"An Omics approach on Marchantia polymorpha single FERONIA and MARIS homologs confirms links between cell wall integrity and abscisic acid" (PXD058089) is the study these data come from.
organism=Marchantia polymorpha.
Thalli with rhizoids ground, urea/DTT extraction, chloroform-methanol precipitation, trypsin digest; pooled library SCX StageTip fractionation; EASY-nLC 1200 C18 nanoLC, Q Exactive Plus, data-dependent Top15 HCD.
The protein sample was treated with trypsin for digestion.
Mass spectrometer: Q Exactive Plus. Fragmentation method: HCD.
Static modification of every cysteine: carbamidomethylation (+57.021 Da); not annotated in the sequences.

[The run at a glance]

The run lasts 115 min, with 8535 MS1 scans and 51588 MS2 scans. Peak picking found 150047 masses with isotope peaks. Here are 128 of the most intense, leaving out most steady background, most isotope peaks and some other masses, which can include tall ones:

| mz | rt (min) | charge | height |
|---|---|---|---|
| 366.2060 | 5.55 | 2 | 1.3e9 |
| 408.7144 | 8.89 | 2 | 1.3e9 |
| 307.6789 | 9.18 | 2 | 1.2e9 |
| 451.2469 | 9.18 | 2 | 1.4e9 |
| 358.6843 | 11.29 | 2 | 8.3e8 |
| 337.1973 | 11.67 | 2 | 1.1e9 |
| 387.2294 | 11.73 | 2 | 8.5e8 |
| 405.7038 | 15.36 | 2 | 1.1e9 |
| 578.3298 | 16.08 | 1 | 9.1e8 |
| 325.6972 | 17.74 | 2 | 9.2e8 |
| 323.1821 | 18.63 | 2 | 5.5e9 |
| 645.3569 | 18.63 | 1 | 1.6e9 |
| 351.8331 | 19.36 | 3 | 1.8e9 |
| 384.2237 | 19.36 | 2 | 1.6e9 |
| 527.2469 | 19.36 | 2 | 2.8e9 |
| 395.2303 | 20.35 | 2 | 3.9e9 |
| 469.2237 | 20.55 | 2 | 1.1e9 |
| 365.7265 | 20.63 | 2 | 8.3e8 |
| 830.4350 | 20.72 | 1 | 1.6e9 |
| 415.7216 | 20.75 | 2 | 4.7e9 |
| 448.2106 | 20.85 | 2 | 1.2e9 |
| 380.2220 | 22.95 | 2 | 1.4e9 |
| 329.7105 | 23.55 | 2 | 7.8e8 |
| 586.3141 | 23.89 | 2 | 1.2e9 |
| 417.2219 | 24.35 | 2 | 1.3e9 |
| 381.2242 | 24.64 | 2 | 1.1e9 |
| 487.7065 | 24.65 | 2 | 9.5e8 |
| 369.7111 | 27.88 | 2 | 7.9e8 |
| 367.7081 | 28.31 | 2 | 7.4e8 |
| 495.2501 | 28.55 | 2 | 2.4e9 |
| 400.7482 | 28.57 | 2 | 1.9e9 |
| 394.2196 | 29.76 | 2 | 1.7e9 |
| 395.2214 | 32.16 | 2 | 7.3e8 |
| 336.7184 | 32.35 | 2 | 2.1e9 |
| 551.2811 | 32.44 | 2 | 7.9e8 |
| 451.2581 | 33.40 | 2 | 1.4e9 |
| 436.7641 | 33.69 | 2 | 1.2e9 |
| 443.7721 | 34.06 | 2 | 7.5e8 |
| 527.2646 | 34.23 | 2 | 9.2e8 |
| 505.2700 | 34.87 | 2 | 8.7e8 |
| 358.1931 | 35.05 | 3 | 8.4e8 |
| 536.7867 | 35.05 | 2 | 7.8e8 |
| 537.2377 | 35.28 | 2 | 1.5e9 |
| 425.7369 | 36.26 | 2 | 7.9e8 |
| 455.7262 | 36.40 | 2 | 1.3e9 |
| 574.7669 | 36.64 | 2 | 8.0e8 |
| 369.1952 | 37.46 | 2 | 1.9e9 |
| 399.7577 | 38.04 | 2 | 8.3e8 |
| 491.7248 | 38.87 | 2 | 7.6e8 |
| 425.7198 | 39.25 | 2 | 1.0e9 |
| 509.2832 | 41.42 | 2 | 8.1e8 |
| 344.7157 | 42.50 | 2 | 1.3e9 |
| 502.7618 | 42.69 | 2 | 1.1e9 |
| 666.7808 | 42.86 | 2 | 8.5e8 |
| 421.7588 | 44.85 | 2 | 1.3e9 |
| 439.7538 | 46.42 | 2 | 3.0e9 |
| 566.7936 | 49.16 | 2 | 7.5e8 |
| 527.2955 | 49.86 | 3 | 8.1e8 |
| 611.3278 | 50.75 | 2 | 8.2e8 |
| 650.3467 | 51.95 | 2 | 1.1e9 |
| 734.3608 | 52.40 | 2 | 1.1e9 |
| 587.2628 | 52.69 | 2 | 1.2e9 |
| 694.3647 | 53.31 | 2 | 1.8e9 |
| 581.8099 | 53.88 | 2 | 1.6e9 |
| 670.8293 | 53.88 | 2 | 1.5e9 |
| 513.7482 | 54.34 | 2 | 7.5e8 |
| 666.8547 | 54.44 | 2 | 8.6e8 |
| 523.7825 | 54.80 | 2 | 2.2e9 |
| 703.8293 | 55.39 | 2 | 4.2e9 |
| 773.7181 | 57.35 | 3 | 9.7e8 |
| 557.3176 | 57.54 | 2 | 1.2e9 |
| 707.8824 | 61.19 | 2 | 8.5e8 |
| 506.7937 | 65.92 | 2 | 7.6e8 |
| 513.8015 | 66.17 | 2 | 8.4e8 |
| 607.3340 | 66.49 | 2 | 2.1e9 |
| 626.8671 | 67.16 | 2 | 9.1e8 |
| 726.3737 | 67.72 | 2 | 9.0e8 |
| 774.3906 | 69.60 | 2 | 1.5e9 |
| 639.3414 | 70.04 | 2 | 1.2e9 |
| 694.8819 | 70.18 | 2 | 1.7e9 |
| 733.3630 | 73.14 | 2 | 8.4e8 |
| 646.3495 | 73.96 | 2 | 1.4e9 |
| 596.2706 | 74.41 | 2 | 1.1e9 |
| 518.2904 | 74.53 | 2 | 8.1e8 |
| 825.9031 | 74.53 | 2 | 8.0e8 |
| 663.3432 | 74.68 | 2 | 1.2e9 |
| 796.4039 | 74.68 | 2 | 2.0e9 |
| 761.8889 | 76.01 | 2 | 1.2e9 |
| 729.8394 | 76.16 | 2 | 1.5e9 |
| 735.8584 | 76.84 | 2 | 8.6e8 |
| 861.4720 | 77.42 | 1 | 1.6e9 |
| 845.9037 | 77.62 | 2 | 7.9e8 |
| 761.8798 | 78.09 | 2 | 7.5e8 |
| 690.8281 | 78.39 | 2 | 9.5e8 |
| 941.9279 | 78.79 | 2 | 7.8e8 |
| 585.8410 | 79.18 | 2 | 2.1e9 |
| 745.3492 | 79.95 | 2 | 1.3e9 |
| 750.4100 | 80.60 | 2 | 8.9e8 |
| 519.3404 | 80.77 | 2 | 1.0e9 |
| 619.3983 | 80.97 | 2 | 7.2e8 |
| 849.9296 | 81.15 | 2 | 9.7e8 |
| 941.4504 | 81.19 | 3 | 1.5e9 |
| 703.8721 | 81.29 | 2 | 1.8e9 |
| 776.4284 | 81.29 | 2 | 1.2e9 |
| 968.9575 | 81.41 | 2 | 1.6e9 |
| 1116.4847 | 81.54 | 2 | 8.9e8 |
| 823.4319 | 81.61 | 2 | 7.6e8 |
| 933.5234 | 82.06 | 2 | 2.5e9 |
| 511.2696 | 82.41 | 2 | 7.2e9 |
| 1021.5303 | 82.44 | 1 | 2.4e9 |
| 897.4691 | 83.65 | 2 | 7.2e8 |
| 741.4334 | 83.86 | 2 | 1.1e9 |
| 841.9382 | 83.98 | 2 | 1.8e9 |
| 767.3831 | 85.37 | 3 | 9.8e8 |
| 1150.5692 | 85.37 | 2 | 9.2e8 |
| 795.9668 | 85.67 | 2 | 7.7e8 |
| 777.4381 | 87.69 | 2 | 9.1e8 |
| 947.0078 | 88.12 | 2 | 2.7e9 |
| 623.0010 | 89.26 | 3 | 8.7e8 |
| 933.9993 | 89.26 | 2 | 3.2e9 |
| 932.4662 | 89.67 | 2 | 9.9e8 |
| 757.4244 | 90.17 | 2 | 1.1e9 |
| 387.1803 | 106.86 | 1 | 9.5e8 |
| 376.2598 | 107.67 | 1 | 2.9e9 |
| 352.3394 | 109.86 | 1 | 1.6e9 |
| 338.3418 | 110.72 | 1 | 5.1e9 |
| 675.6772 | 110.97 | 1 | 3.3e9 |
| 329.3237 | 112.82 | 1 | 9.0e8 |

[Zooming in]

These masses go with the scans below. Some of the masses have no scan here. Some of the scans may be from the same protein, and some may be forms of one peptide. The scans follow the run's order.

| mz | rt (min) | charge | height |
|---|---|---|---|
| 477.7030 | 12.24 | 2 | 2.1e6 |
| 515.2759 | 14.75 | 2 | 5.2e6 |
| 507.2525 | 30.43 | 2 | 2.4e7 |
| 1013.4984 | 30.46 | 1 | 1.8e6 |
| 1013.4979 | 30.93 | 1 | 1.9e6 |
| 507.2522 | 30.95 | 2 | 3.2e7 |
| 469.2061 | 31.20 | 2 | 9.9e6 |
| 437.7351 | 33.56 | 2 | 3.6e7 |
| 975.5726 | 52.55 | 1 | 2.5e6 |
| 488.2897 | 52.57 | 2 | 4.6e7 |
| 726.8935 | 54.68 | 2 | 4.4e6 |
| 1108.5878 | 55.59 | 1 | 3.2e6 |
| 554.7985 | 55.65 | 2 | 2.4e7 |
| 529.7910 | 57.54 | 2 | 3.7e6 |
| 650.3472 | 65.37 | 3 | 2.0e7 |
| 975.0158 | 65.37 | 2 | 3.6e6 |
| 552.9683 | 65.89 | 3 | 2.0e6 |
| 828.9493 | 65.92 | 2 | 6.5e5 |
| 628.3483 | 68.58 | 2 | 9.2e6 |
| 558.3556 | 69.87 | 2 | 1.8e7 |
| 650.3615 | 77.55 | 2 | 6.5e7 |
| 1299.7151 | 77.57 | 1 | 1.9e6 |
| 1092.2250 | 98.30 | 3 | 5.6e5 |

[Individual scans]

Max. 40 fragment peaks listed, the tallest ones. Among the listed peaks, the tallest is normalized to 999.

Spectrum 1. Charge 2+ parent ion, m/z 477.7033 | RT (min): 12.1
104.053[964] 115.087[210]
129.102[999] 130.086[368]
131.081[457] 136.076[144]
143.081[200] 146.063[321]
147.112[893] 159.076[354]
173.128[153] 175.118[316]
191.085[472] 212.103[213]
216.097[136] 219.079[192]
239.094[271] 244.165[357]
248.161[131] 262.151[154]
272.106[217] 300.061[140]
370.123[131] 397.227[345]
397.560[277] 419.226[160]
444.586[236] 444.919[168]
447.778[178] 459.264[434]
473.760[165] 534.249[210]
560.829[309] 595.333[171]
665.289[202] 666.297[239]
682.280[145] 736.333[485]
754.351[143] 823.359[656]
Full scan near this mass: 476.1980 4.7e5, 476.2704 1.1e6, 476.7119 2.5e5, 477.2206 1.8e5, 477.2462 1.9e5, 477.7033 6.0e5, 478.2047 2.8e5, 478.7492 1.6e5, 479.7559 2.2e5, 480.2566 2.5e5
Potential peptides: {"MSAMDNSAK": "99%"}
Protein: ATP synthase subunit gamma, mitochondrial (Mp_7g05150, A0AAF6BWB4)
Marked peaks: 147.112 -> y1; 419.226 -> y4; 534.249 -> y5; 665.289 -> y6; 736.333 -> y7; 823.359 -> y8; 219.079 -> b2; 129.102 -> y1-H2O; 130.086 -> y1-NH3; 272.106 -> b3-H2O; 191.085 -> a2; 104.053 -> M immonium

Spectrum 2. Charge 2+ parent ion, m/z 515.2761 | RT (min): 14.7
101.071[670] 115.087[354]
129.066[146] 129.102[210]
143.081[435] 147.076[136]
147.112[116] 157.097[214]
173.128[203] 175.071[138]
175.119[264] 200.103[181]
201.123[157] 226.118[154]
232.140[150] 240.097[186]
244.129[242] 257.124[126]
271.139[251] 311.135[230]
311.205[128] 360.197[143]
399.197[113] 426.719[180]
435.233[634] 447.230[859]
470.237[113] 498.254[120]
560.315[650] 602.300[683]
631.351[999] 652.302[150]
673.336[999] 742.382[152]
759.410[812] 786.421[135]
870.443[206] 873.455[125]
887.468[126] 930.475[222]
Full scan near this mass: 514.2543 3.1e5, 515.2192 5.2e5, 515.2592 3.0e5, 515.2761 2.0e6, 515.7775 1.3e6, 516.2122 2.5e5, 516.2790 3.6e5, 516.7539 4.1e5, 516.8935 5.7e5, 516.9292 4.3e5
Potential peptides: {"AAQQALSQGR": "99%"}
Protein: Helicase ATP-binding domain-containing protein (Mp_1g05510, A0AAF6ALU7)
Marked peaks: 175.119 -> y1; 232.140 -> y2; 360.197 -> y3; 447.230 -> y4; 560.315 -> y5; 631.351 -> y6; 759.410 -> y7; 887.468 -> y8; 143.081 -> b2; 271.139 -> b3; 399.197 -> b4; 470.237 -> b5; 742.382 -> y7-NH3; 870.443 -> y8-NH3; 435.233 -> y8-H2O^2+; 115.087 -> a2; 173.128 -> internal LS-CO; 200.103 -> internal AQ; 201.123 -> internal LS; 257.124 -> internal QQ; 101.071 -> Q immonium

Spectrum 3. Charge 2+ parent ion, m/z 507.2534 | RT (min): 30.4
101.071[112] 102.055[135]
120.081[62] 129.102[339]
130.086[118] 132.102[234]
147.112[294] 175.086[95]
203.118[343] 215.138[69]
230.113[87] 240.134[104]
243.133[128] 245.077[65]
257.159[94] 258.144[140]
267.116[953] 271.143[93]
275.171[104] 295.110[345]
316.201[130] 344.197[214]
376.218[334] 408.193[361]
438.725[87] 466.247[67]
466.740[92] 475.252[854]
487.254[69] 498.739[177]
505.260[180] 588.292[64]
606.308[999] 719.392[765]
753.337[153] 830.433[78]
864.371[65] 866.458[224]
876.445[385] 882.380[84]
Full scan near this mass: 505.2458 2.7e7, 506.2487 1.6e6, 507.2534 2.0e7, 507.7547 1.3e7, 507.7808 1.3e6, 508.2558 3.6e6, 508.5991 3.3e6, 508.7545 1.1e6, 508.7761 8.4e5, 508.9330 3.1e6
Potential peptides: {"M(ox)FITETQK": "99%"}
Protein: ATP synthase subunit gamma, mitochondrial (Mp_7g05150, A0AAF6BWB4)
Marked peaks: 147.112 -> y1; 275.171 -> y2; 376.218 -> y3; 505.260 -> y4; 606.308 -> y5; 719.392 -> y6; 866.458 -> y7; 295.110 -> b2; 408.193 -> b3; 129.102 -> y1-H2O; 130.086 -> y1-NH3; 257.159 -> y2-H2O; 258.144 -> y2-NH3; 487.254 -> y4-H2O; 588.292 -> y5-H2O; 344.197 -> b3-CH4SO; 267.116 -> a2; 475.252 -> parent-CH4SO^2+; 498.739 -> parent-NH3^2+; 215.138 -> internal IT; 230.113 -> internal TQ; 101.071 -> Q immonium; 102.055 -> E immonium; 120.081 -> F immonium

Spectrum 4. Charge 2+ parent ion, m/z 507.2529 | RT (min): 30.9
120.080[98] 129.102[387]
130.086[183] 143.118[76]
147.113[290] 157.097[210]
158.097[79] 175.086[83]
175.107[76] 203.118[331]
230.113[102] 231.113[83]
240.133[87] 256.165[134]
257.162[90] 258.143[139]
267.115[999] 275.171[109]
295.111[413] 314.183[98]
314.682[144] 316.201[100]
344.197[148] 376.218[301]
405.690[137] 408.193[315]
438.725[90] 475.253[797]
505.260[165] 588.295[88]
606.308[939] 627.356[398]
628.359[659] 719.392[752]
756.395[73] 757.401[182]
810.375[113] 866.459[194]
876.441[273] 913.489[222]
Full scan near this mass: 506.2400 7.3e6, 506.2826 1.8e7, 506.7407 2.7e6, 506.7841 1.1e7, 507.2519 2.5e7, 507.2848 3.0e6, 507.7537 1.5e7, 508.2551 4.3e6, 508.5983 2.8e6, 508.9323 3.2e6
Same precursor as scan 3. The peaks in common include scan 3's b3, y1, y2, y3, y4, y5, y6 and y7.
Potential peptides: {"M(ox)FITETQK": "99%"}
Protein: ATP synthase subunit gamma, mitochondrial (Mp_7g05150, A0AAF6BWB4)
Marked peaks: 147.113 -> y1; 275.171 -> y2; 376.218 -> y3; 505.260 -> y4; 606.308 -> y5; 719.392 -> y6; 866.459 -> y7; 295.111 -> b2; 408.193 -> b3; 129.102 -> y1-H2O; 130.086 -> y1-NH3; 257.162 -> y2-H2O; 258.143 -> y2-NH3; 588.295 -> y5-H2O; 231.113 -> b2-CH4SO; 344.197 -> b3-CH4SO; 267.115 -> a2; 475.253 -> parent-CH4SO^2+; 230.113 -> internal TQ; 120.080 -> F immonium

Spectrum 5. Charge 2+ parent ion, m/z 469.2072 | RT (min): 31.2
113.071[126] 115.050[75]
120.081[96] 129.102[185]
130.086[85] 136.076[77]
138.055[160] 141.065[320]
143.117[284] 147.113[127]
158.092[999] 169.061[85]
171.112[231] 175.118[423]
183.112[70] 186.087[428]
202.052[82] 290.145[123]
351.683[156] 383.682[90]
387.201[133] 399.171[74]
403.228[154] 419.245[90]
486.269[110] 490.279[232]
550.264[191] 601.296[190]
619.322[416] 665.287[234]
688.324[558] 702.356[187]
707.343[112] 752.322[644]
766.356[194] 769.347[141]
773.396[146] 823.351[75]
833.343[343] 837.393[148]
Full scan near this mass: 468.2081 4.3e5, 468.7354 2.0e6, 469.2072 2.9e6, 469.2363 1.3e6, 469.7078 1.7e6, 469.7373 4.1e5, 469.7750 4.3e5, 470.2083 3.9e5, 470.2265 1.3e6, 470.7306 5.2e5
Potential peptides: {"NASDM(ox)LDR": "99%"}
Protein: ATP synthase subunit gamma, mitochondrial (Mp_7g05150, A0AAF6BWB4)
Marked peaks: 175.118 -> y1; 290.145 -> y2; 403.228 -> y3; 550.264 -> y4; 665.287 -> y5; 752.322 -> y6; 186.087 -> b2; 486.269 -> y4-CH4SO; 601.296 -> y5-CH4SO; 688.324 -> y6-CH4SO; 169.061 -> b2-NH3; 158.092 -> a2
Likely interfering peptide: VAM(ox)EAMIR (2+), giving 171.112 -> b2; 419.245 -> y3; 490.279 -> y4; 619.322 -> y5; 766.356 -> y6; 837.393 -> y7

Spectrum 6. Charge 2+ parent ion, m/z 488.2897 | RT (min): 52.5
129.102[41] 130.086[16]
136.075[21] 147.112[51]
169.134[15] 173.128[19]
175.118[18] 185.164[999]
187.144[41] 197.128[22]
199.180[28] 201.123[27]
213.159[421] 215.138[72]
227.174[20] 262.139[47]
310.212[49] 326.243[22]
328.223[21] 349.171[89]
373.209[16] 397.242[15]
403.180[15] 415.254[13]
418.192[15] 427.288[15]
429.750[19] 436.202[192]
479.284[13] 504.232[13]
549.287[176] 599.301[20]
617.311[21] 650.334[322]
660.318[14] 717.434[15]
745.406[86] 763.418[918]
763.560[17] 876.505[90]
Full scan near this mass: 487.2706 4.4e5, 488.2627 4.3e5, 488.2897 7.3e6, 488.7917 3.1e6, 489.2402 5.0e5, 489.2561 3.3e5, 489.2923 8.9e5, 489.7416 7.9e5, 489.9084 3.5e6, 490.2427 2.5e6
Potential peptides: {"VILTLSSDK": "99%"}
Protein: ATP synthase subunit gamma, mitochondrial (Mp_7g05150, A0AAF6BWB4)
Marked peaks: 147.112 -> y1; 262.139 -> y2; 349.171 -> y3; 436.202 -> y4; 549.287 -> y5; 650.334 -> y6; 763.418 -> y7; 876.505 -> y8; 213.159 -> b2; 326.243 -> b3; 427.288 -> b4; 129.102 -> y1-H2O; 130.086 -> y1-NH3; 418.192 -> y4-H2O; 745.406 -> y7-H2O; 373.209 -> y7-H2O^2+; 429.750 -> y8-H2O^2+; 185.164 -> a2; 479.284 -> parent-H2O^2+; 173.128 -> internal LS-CO; 187.144 -> internal LT-CO; 197.128 -> internal LT-H2O; 199.180 -> internal IL-CO; 201.123 -> internal LS; 215.138 -> internal LT; 227.174 -> internal IL; 310.212 -> internal ILT-H2O; 328.223 -> internal ILT; 403.180 -> internal LSSD; 415.254 -> internal LTLS

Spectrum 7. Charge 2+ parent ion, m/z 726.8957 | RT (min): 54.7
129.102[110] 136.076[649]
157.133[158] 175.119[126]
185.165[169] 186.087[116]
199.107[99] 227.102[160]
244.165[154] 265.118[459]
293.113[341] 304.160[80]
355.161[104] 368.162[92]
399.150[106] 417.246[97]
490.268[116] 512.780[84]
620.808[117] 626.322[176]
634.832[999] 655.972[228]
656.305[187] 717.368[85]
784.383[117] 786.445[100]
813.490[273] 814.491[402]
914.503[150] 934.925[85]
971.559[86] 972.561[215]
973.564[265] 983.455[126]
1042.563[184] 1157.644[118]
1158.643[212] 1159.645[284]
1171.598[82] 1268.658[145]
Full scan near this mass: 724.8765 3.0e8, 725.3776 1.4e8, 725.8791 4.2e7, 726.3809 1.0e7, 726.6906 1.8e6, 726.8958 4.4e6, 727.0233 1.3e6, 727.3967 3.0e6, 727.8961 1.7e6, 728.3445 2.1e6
Potential peptides: {"ALPEQQQQLLER": "99%"}
Protein: Helicase ATP-binding domain-containing protein (Mp_1g05510, A0AAF6ALU7)
Marked peaks: 175.119 -> y1; 304.160 -> y2; 417.246 -> y3; 786.445 -> y6; 914.503 -> y7; 1042.563 -> y8; 1171.598 -> y9; 1268.658 -> y10; 634.832 -> y10^2+; 512.780 -> y8-H2O^2+; 626.322 -> y10-NH3^2+; 157.133 -> a2; 355.161 -> internal PEQ

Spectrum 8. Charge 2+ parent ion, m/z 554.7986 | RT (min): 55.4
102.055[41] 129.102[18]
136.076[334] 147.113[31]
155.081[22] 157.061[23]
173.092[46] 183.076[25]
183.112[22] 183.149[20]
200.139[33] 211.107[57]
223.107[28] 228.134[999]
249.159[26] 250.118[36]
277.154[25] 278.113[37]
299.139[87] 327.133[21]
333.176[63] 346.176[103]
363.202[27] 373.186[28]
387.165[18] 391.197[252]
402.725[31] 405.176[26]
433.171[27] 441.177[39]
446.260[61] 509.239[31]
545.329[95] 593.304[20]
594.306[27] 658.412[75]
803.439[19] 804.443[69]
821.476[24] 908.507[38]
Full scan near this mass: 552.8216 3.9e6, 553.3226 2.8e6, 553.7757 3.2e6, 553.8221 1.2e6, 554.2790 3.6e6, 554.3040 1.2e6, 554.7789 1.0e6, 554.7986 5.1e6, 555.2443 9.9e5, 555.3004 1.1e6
Potential peptides: {"EASYIVIGEK": "99%"}
Protein: ATP synthase subunit gamma, mitochondrial (Mp_7g05150, A0AAF6BWB4)
Marked peaks: 147.113 -> y1; 333.176 -> y3; 446.260 -> y4; 545.329 -> y5; 658.412 -> y6; 821.476 -> y7; 908.507 -> y8; 129.102 -> y1-H2O; 804.443 -> y7-NH3; 402.725 -> y7-NH3^2+; 183.076 -> b2-H2O; 433.171 -> b4-H2O; 102.055 -> a1; 173.092 -> a2; 136.076 -> Y immonium

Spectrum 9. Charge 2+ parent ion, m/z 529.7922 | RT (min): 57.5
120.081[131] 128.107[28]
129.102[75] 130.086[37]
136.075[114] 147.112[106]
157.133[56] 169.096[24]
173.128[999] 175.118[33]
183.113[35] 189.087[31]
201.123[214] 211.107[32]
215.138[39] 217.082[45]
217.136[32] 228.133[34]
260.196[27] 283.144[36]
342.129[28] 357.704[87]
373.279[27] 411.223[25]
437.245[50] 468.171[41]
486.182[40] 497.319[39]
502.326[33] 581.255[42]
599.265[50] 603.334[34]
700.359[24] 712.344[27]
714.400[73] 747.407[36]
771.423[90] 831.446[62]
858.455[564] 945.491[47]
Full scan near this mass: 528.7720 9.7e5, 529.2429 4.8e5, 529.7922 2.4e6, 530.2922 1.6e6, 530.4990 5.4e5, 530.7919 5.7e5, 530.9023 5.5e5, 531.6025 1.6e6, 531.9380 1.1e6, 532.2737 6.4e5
Potential peptides: {"LNDLDIVEK": "90%"}
Protein: Helicase ATP-binding domain-containing protein (Mp_1g05510, A0AAF6ALU7)
Marked peaks: 147.112 -> y1; 603.334 -> y5; 831.446 -> y7; 945.491 -> y8; 228.133 -> b2; 129.102 -> y1-H2O; 130.086 -> y1-NH3; 211.107 -> b2-NH3

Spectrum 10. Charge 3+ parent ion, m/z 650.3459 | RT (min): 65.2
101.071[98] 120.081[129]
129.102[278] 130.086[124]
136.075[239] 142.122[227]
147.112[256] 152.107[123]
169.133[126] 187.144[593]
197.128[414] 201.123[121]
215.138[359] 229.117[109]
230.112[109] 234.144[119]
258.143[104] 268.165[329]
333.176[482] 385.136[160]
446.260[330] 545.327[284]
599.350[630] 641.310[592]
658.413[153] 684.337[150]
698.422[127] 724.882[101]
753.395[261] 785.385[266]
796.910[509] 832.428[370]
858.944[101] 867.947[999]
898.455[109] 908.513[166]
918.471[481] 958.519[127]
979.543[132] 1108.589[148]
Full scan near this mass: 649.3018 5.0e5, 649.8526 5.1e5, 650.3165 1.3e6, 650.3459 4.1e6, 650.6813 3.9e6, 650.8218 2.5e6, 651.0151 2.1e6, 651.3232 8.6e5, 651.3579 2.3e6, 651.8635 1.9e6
Relative to scan 8, this peptide measures about 840.43 Da heavier. Shared peaks include scan 8's y1, y3, y4, y5, y6 and y8.
Potential peptides: {"LTAASGPDKEASYIVIGEK": "99%"}
Protein: ATP synthase subunit gamma, mitochondrial (Mp_7g05150, A0AAF6BWB4)
Marked peaks: 147.112 -> y1; 333.176 -> y3; 446.260 -> y4; 545.327 -> y5; 658.413 -> y6; 908.513 -> y8; 979.543 -> y9; 1108.589 -> y10; 724.882 -> y13^2+; 753.395 -> y14^2+; 796.910 -> y15^2+; 832.428 -> y16^2+; 867.947 -> y17^2+; 918.471 -> y18^2+; 215.138 -> b2; 129.102 -> y1-H2O; 130.086 -> y1-NH3; 258.143 -> y2-H2O; 858.944 -> y17-H2O^2+; 197.128 -> b2-H2O; 268.165 -> b3-H2O; 187.144 -> a2; 230.112 -> internal AAS; 136.075 -> Y immonium

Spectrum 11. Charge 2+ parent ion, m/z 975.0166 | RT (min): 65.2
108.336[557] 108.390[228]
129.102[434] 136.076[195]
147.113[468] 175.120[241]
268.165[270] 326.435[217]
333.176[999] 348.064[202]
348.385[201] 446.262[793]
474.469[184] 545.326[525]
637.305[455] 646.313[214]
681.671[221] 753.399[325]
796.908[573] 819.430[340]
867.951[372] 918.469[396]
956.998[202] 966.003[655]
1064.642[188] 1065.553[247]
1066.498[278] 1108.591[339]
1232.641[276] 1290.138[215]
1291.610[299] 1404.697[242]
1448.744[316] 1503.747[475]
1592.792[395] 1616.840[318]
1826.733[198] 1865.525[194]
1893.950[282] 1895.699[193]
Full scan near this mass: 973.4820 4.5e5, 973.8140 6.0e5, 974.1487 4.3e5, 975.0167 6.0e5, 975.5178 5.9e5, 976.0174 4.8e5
Same neutral mass as scan 10, in a different charge state and at about the same time. Recurring here: that scan's y3, y4, y5, y10, y14^2+, y15^2+, y17^2+ and y18^2+.
Potential peptides: {"LTAASGPDKEASYIVIGEK": "99%"}
Protein: ATP synthase subunit gamma, mitochondrial (Mp_7g05150, A0AAF6BWB4)
Marked peaks: 147.113 -> y1; 333.176 -> y3; 446.262 -> y4; 545.326 -> y5; 1108.591 -> y10; 1448.744 -> y13; 753.399 -> y14^2+; 1592.792 -> y15; 796.908 -> y15^2+; 867.951 -> y17^2+; 918.469 -> y18^2+; 1291.610 -> b13; 646.313 -> b13^2+; 1404.697 -> b14; 1503.747 -> b15; 1616.840 -> b16; 129.102 -> y1-H2O; 268.165 -> b3-H2O; 637.305 -> b13-H2O^2+; 966.003 -> parent-H2O^2+; 136.076 -> Y immonium

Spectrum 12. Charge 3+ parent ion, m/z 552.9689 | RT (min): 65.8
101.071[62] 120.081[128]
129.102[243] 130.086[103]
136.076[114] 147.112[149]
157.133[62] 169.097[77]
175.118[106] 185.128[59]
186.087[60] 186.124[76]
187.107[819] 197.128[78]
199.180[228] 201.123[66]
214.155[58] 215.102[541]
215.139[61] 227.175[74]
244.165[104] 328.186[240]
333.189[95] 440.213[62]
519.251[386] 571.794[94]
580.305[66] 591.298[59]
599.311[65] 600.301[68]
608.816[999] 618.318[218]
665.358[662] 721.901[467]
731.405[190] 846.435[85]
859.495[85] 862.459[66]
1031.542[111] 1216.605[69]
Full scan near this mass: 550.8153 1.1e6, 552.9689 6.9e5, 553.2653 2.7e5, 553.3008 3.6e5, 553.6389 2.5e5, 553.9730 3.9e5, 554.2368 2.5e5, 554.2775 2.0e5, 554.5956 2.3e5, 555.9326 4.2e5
Potential peptides: {"DVIIGQGDKLVGEASR": "99%"}
Protein: NAD(P)-binding domain-containing protein (Mp_1g09850, A0AAF6ANF0)
Marked peaks: 175.118 -> y1; 333.189 -> y3; 519.251 -> y5; 618.318 -> y6; 731.405 -> y7; 859.495 -> y8; 1031.542 -> y10; 580.305 -> y11^2+; 608.816 -> y12^2+; 665.358 -> y13^2+; 721.901 -> y14^2+; 215.102 -> b2; 328.186 -> b3; 571.794 -> y11-NH3^2+; 187.107 -> a2; 186.087 -> internal GQ; 199.180 -> internal II-CO; 227.175 -> internal II; 101.071 -> Q immonium

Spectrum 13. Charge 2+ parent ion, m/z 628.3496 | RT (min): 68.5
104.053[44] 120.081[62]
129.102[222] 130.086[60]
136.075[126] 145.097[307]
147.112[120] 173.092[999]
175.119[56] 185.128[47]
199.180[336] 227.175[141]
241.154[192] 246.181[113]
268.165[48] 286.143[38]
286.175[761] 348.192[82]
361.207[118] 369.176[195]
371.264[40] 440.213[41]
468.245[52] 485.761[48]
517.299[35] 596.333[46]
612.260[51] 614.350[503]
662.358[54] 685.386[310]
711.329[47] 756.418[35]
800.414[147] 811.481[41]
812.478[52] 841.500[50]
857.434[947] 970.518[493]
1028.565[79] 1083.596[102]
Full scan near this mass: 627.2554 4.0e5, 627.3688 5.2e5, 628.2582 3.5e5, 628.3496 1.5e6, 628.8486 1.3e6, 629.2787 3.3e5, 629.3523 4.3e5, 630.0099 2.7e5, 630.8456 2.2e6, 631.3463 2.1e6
Potential peptides: {"TALLGDAPGVDVK": "99%"}
Protein: ATP synthase subunit gamma, mitochondrial (Mp_7g05150, A0AAF6BWB4)
Marked peaks: 147.112 -> y1; 246.181 -> y2; 361.207 -> y3; 517.299 -> y5; 614.350 -> y6; 685.386 -> y7; 800.414 -> y8; 857.434 -> y9; 970.518 -> y10; 485.761 -> y10^2+; 1083.596 -> y11; 173.092 -> b2; 286.175 -> b3; 129.102 -> y1-H2O; 130.086 -> y1-NH3; 596.333 -> y6-H2O; 268.165 -> b3-H2O; 145.097 -> a2; 185.128 -> internal AL; 199.180 -> internal LL-CO; 227.175 -> internal LL; 369.176 -> internal PGVD; 468.245 -> internal PGVDV

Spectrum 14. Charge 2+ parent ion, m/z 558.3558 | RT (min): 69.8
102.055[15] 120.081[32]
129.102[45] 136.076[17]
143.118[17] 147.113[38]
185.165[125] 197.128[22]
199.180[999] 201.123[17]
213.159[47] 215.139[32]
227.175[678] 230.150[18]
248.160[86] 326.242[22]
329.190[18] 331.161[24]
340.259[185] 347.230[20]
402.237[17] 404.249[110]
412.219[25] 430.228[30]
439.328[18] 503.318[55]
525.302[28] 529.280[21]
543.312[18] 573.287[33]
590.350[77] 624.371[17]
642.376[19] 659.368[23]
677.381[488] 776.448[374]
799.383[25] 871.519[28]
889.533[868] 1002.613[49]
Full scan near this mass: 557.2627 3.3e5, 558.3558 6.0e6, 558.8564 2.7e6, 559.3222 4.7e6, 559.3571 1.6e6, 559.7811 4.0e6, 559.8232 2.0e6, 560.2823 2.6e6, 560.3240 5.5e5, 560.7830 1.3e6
Potential peptides: {"IILVSSVGVTK": "99%"}
Protein: NAD(P)-binding domain-containing protein (Mp_1g09850, A0AAF6ANF0)
Marked peaks: 147.113 -> y1; 248.160 -> y2; 347.230 -> y3; 404.249 -> y4; 503.318 -> y5; 590.350 -> y6; 677.381 -> y7; 776.448 -> y8; 889.533 -> y9; 1002.613 -> y10; 227.175 -> b2; 340.259 -> b3; 439.328 -> b4; 129.102 -> y1-H2O; 230.150 -> y2-H2O; 659.368 -> y7-H2O; 871.519 -> y9-H2O; 199.180 -> a2; 185.165 -> internal LV-CO; 201.123 -> internal VT; 213.159 -> internal LV; 326.242 -> internal ILV; 331.161 -> internal SSVG

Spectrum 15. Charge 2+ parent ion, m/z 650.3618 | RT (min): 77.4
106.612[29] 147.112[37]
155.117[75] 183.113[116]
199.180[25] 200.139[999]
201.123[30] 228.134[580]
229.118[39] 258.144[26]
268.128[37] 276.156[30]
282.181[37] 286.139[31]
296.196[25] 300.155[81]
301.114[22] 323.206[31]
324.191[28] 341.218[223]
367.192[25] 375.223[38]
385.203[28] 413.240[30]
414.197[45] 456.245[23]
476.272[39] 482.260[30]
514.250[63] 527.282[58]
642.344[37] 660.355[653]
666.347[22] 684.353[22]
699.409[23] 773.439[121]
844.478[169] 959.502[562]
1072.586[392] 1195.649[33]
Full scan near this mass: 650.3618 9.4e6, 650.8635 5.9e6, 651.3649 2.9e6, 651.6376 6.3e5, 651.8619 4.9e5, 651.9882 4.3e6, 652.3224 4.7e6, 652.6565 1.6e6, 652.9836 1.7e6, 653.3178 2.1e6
Potential peptides: {"NLIDALPSTVEK": "99%"}
Protein: NAD(P)-binding domain-containing protein (Mp_1g09850, A0AAF6ANF0)
Marked peaks: 147.112 -> y1; 276.156 -> y2; 375.223 -> y3; 476.272 -> y4; 660.355 -> y6; 773.439 -> y7; 844.478 -> y8; 959.502 -> y9; 1072.586 -> y10; 228.134 -> b2; 341.218 -> b3; 456.245 -> b4; 527.282 -> b5; 258.144 -> y2-H2O; 642.344 -> y6-H2O; 323.206 -> b3-H2O; 324.191 -> b3-NH3; 200.139 -> a2; 183.113 -> internal TV-H2O; 201.123 -> internal TV; 229.118 -> internal ID; 268.128 -> internal PST-H2O; 282.181 -> internal ALP; 286.139 -> internal PST; 300.155 -> internal IDA; 413.240 -> internal LIDA; 514.250 -> internal PSTVE

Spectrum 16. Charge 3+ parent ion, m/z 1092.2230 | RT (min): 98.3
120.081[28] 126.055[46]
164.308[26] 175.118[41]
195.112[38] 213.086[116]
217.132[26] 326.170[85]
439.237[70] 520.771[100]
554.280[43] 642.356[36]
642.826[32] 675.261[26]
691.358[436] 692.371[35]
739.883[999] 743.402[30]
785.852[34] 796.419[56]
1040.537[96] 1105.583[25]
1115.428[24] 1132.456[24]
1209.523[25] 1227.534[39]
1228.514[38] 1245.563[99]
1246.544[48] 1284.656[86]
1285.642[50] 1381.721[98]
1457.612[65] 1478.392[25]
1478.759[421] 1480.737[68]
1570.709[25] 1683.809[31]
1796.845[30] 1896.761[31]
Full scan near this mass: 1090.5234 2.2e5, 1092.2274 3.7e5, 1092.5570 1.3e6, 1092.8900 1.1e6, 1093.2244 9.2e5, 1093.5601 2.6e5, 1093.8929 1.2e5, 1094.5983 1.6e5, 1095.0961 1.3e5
Potential peptides: {"SSTSQNSPLDDLPDLILPPPFPAETPEQIR": "90%"}
Protein: Helicase ATP-binding domain-containing protein (Mp_1g05510, A0AAF6ALU7)
Marked peaks: 175.118 -> y1; 642.356 -> y5; 743.402 -> y6; 1040.537 -> y9; 520.771 -> y9^2+; 1284.656 -> y11; 642.826 -> y11^2+; 1381.721 -> y12; 691.358 -> y12^2+; 1478.759 -> y13; 739.883 -> y13^2+; 796.419 -> y14^2+; 1132.456 -> b11; 1245.563 -> b12; 1457.612 -> b14; 1570.709 -> b15; 1683.809 -> b16; 675.261 -> b7-NH3; 1115.428 -> b11-NH3; 1227.534 -> b12-H2O; 1228.514 -> b12-NH3; 195.112 -> internal PP; 213.086 -> internal PD; 326.170 -> internal PLD; 554.280 -> internal PLDDL; 120.081 -> F immonium

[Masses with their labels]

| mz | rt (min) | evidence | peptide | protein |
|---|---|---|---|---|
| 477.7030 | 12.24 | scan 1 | MSAMDNSAK | ATP synthase subunit gamma, mitochondrial (A0AAF6BWB4) |
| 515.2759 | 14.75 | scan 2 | AAQQALSQGR | Helicase ATP-binding domain-containing protein (A0AAF6ALU7) |
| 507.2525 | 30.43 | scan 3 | M(ox)FITETQK | ATP synthase subunit gamma, mitochondrial (A0AAF6BWB4) |
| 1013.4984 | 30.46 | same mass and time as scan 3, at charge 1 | M(ox)FITETQK | ATP synthase subunit gamma, mitochondrial (A0AAF6BWB4) |
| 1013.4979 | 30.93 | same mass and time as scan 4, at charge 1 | M(ox)FITETQK | ATP synthase subunit gamma, mitochondrial (A0AAF6BWB4) |
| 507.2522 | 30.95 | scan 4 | M(ox)FITETQK | ATP synthase subunit gamma, mitochondrial (A0AAF6BWB4) |
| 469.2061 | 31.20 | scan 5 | NASDM(ox)LDR | ATP synthase subunit gamma, mitochondrial (A0AAF6BWB4) |
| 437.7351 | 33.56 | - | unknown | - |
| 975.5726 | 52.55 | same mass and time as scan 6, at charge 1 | VILTLSSDK | ATP synthase subunit gamma, mitochondrial (A0AAF6BWB4) |
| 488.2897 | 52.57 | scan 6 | VILTLSSDK | ATP synthase subunit gamma, mitochondrial (A0AAF6BWB4) |
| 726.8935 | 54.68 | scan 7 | ALPEQQQQLLER | Helicase ATP-binding domain-containing protein (A0AAF6ALU7) |
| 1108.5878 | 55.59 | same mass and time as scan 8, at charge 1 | EASYIVIGEK | ATP synthase subunit gamma, mitochondrial (A0AAF6BWB4) |
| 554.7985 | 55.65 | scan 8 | EASYIVIGEK | ATP synthase subunit gamma, mitochondrial (A0AAF6BWB4) |
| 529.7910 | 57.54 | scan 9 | LNDLDIVEK | Helicase ATP-binding domain-containing protein (A0AAF6ALU7) |
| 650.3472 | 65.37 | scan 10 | LTAASGPDKEASYIVIGEK | ATP synthase subunit gamma, mitochondrial (A0AAF6BWB4) |
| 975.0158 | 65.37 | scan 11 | LTAASGPDKEASYIVIGEK | ATP synthase subunit gamma, mitochondrial (A0AAF6BWB4) |
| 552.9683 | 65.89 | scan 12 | DVIIGQGDKLVGEASR | NAD(P)-binding domain-containing protein (A0AAF6ANF0) |
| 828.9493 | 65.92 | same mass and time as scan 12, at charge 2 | DVIIGQGDKLVGEASR | NAD(P)-binding domain-containing protein (A0AAF6ANF0) |
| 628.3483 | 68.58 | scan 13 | TALLGDAPGVDVK | ATP synthase subunit gamma, mitochondrial (A0AAF6BWB4) |
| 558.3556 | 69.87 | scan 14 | IILVSSVGVTK | NAD(P)-binding domain-containing protein (A0AAF6ANF0) |
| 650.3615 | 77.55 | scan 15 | NLIDALPSTVEK | NAD(P)-binding domain-containing protein (A0AAF6ANF0) |
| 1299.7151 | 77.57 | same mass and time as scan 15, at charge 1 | NLIDALPSTVEK | NAD(P)-binding domain-containing protein (A0AAF6ANF0) |
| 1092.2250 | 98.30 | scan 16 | SSTSQNSPLDDLPDLILPPPFPAETPEQIR | Helicase ATP-binding domain-containing protein (A0AAF6ALU7) |

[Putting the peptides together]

- Scans 1, 3, 4, 5, 6, 8, 10, 11 and 13: 7 peptides of ATP synthase subunit gamma, mitochondrial (Mp_7g05150, A0AAF6BWB4). These scans cover residues 98-110, 113-121, 141-159, 174-181 and 286-302 of its 332 residues.
- Scans 2, 7, 9 and 16: 4 peptides of Helicase ATP-binding domain-containing protein (Mp_1g05510, A0AAF6ALU7). These scans cover residues 28-57, 863-874, 920-929 and 1100-1108 of its 1369 residues.
- Scans 12, 14 and 15: 3 peptides of NAD(P)-binding domain-containing protein (Mp_1g09850, A0AAF6ANF0). These scans cover residues 195-217 and 280-295 of its 344 residues.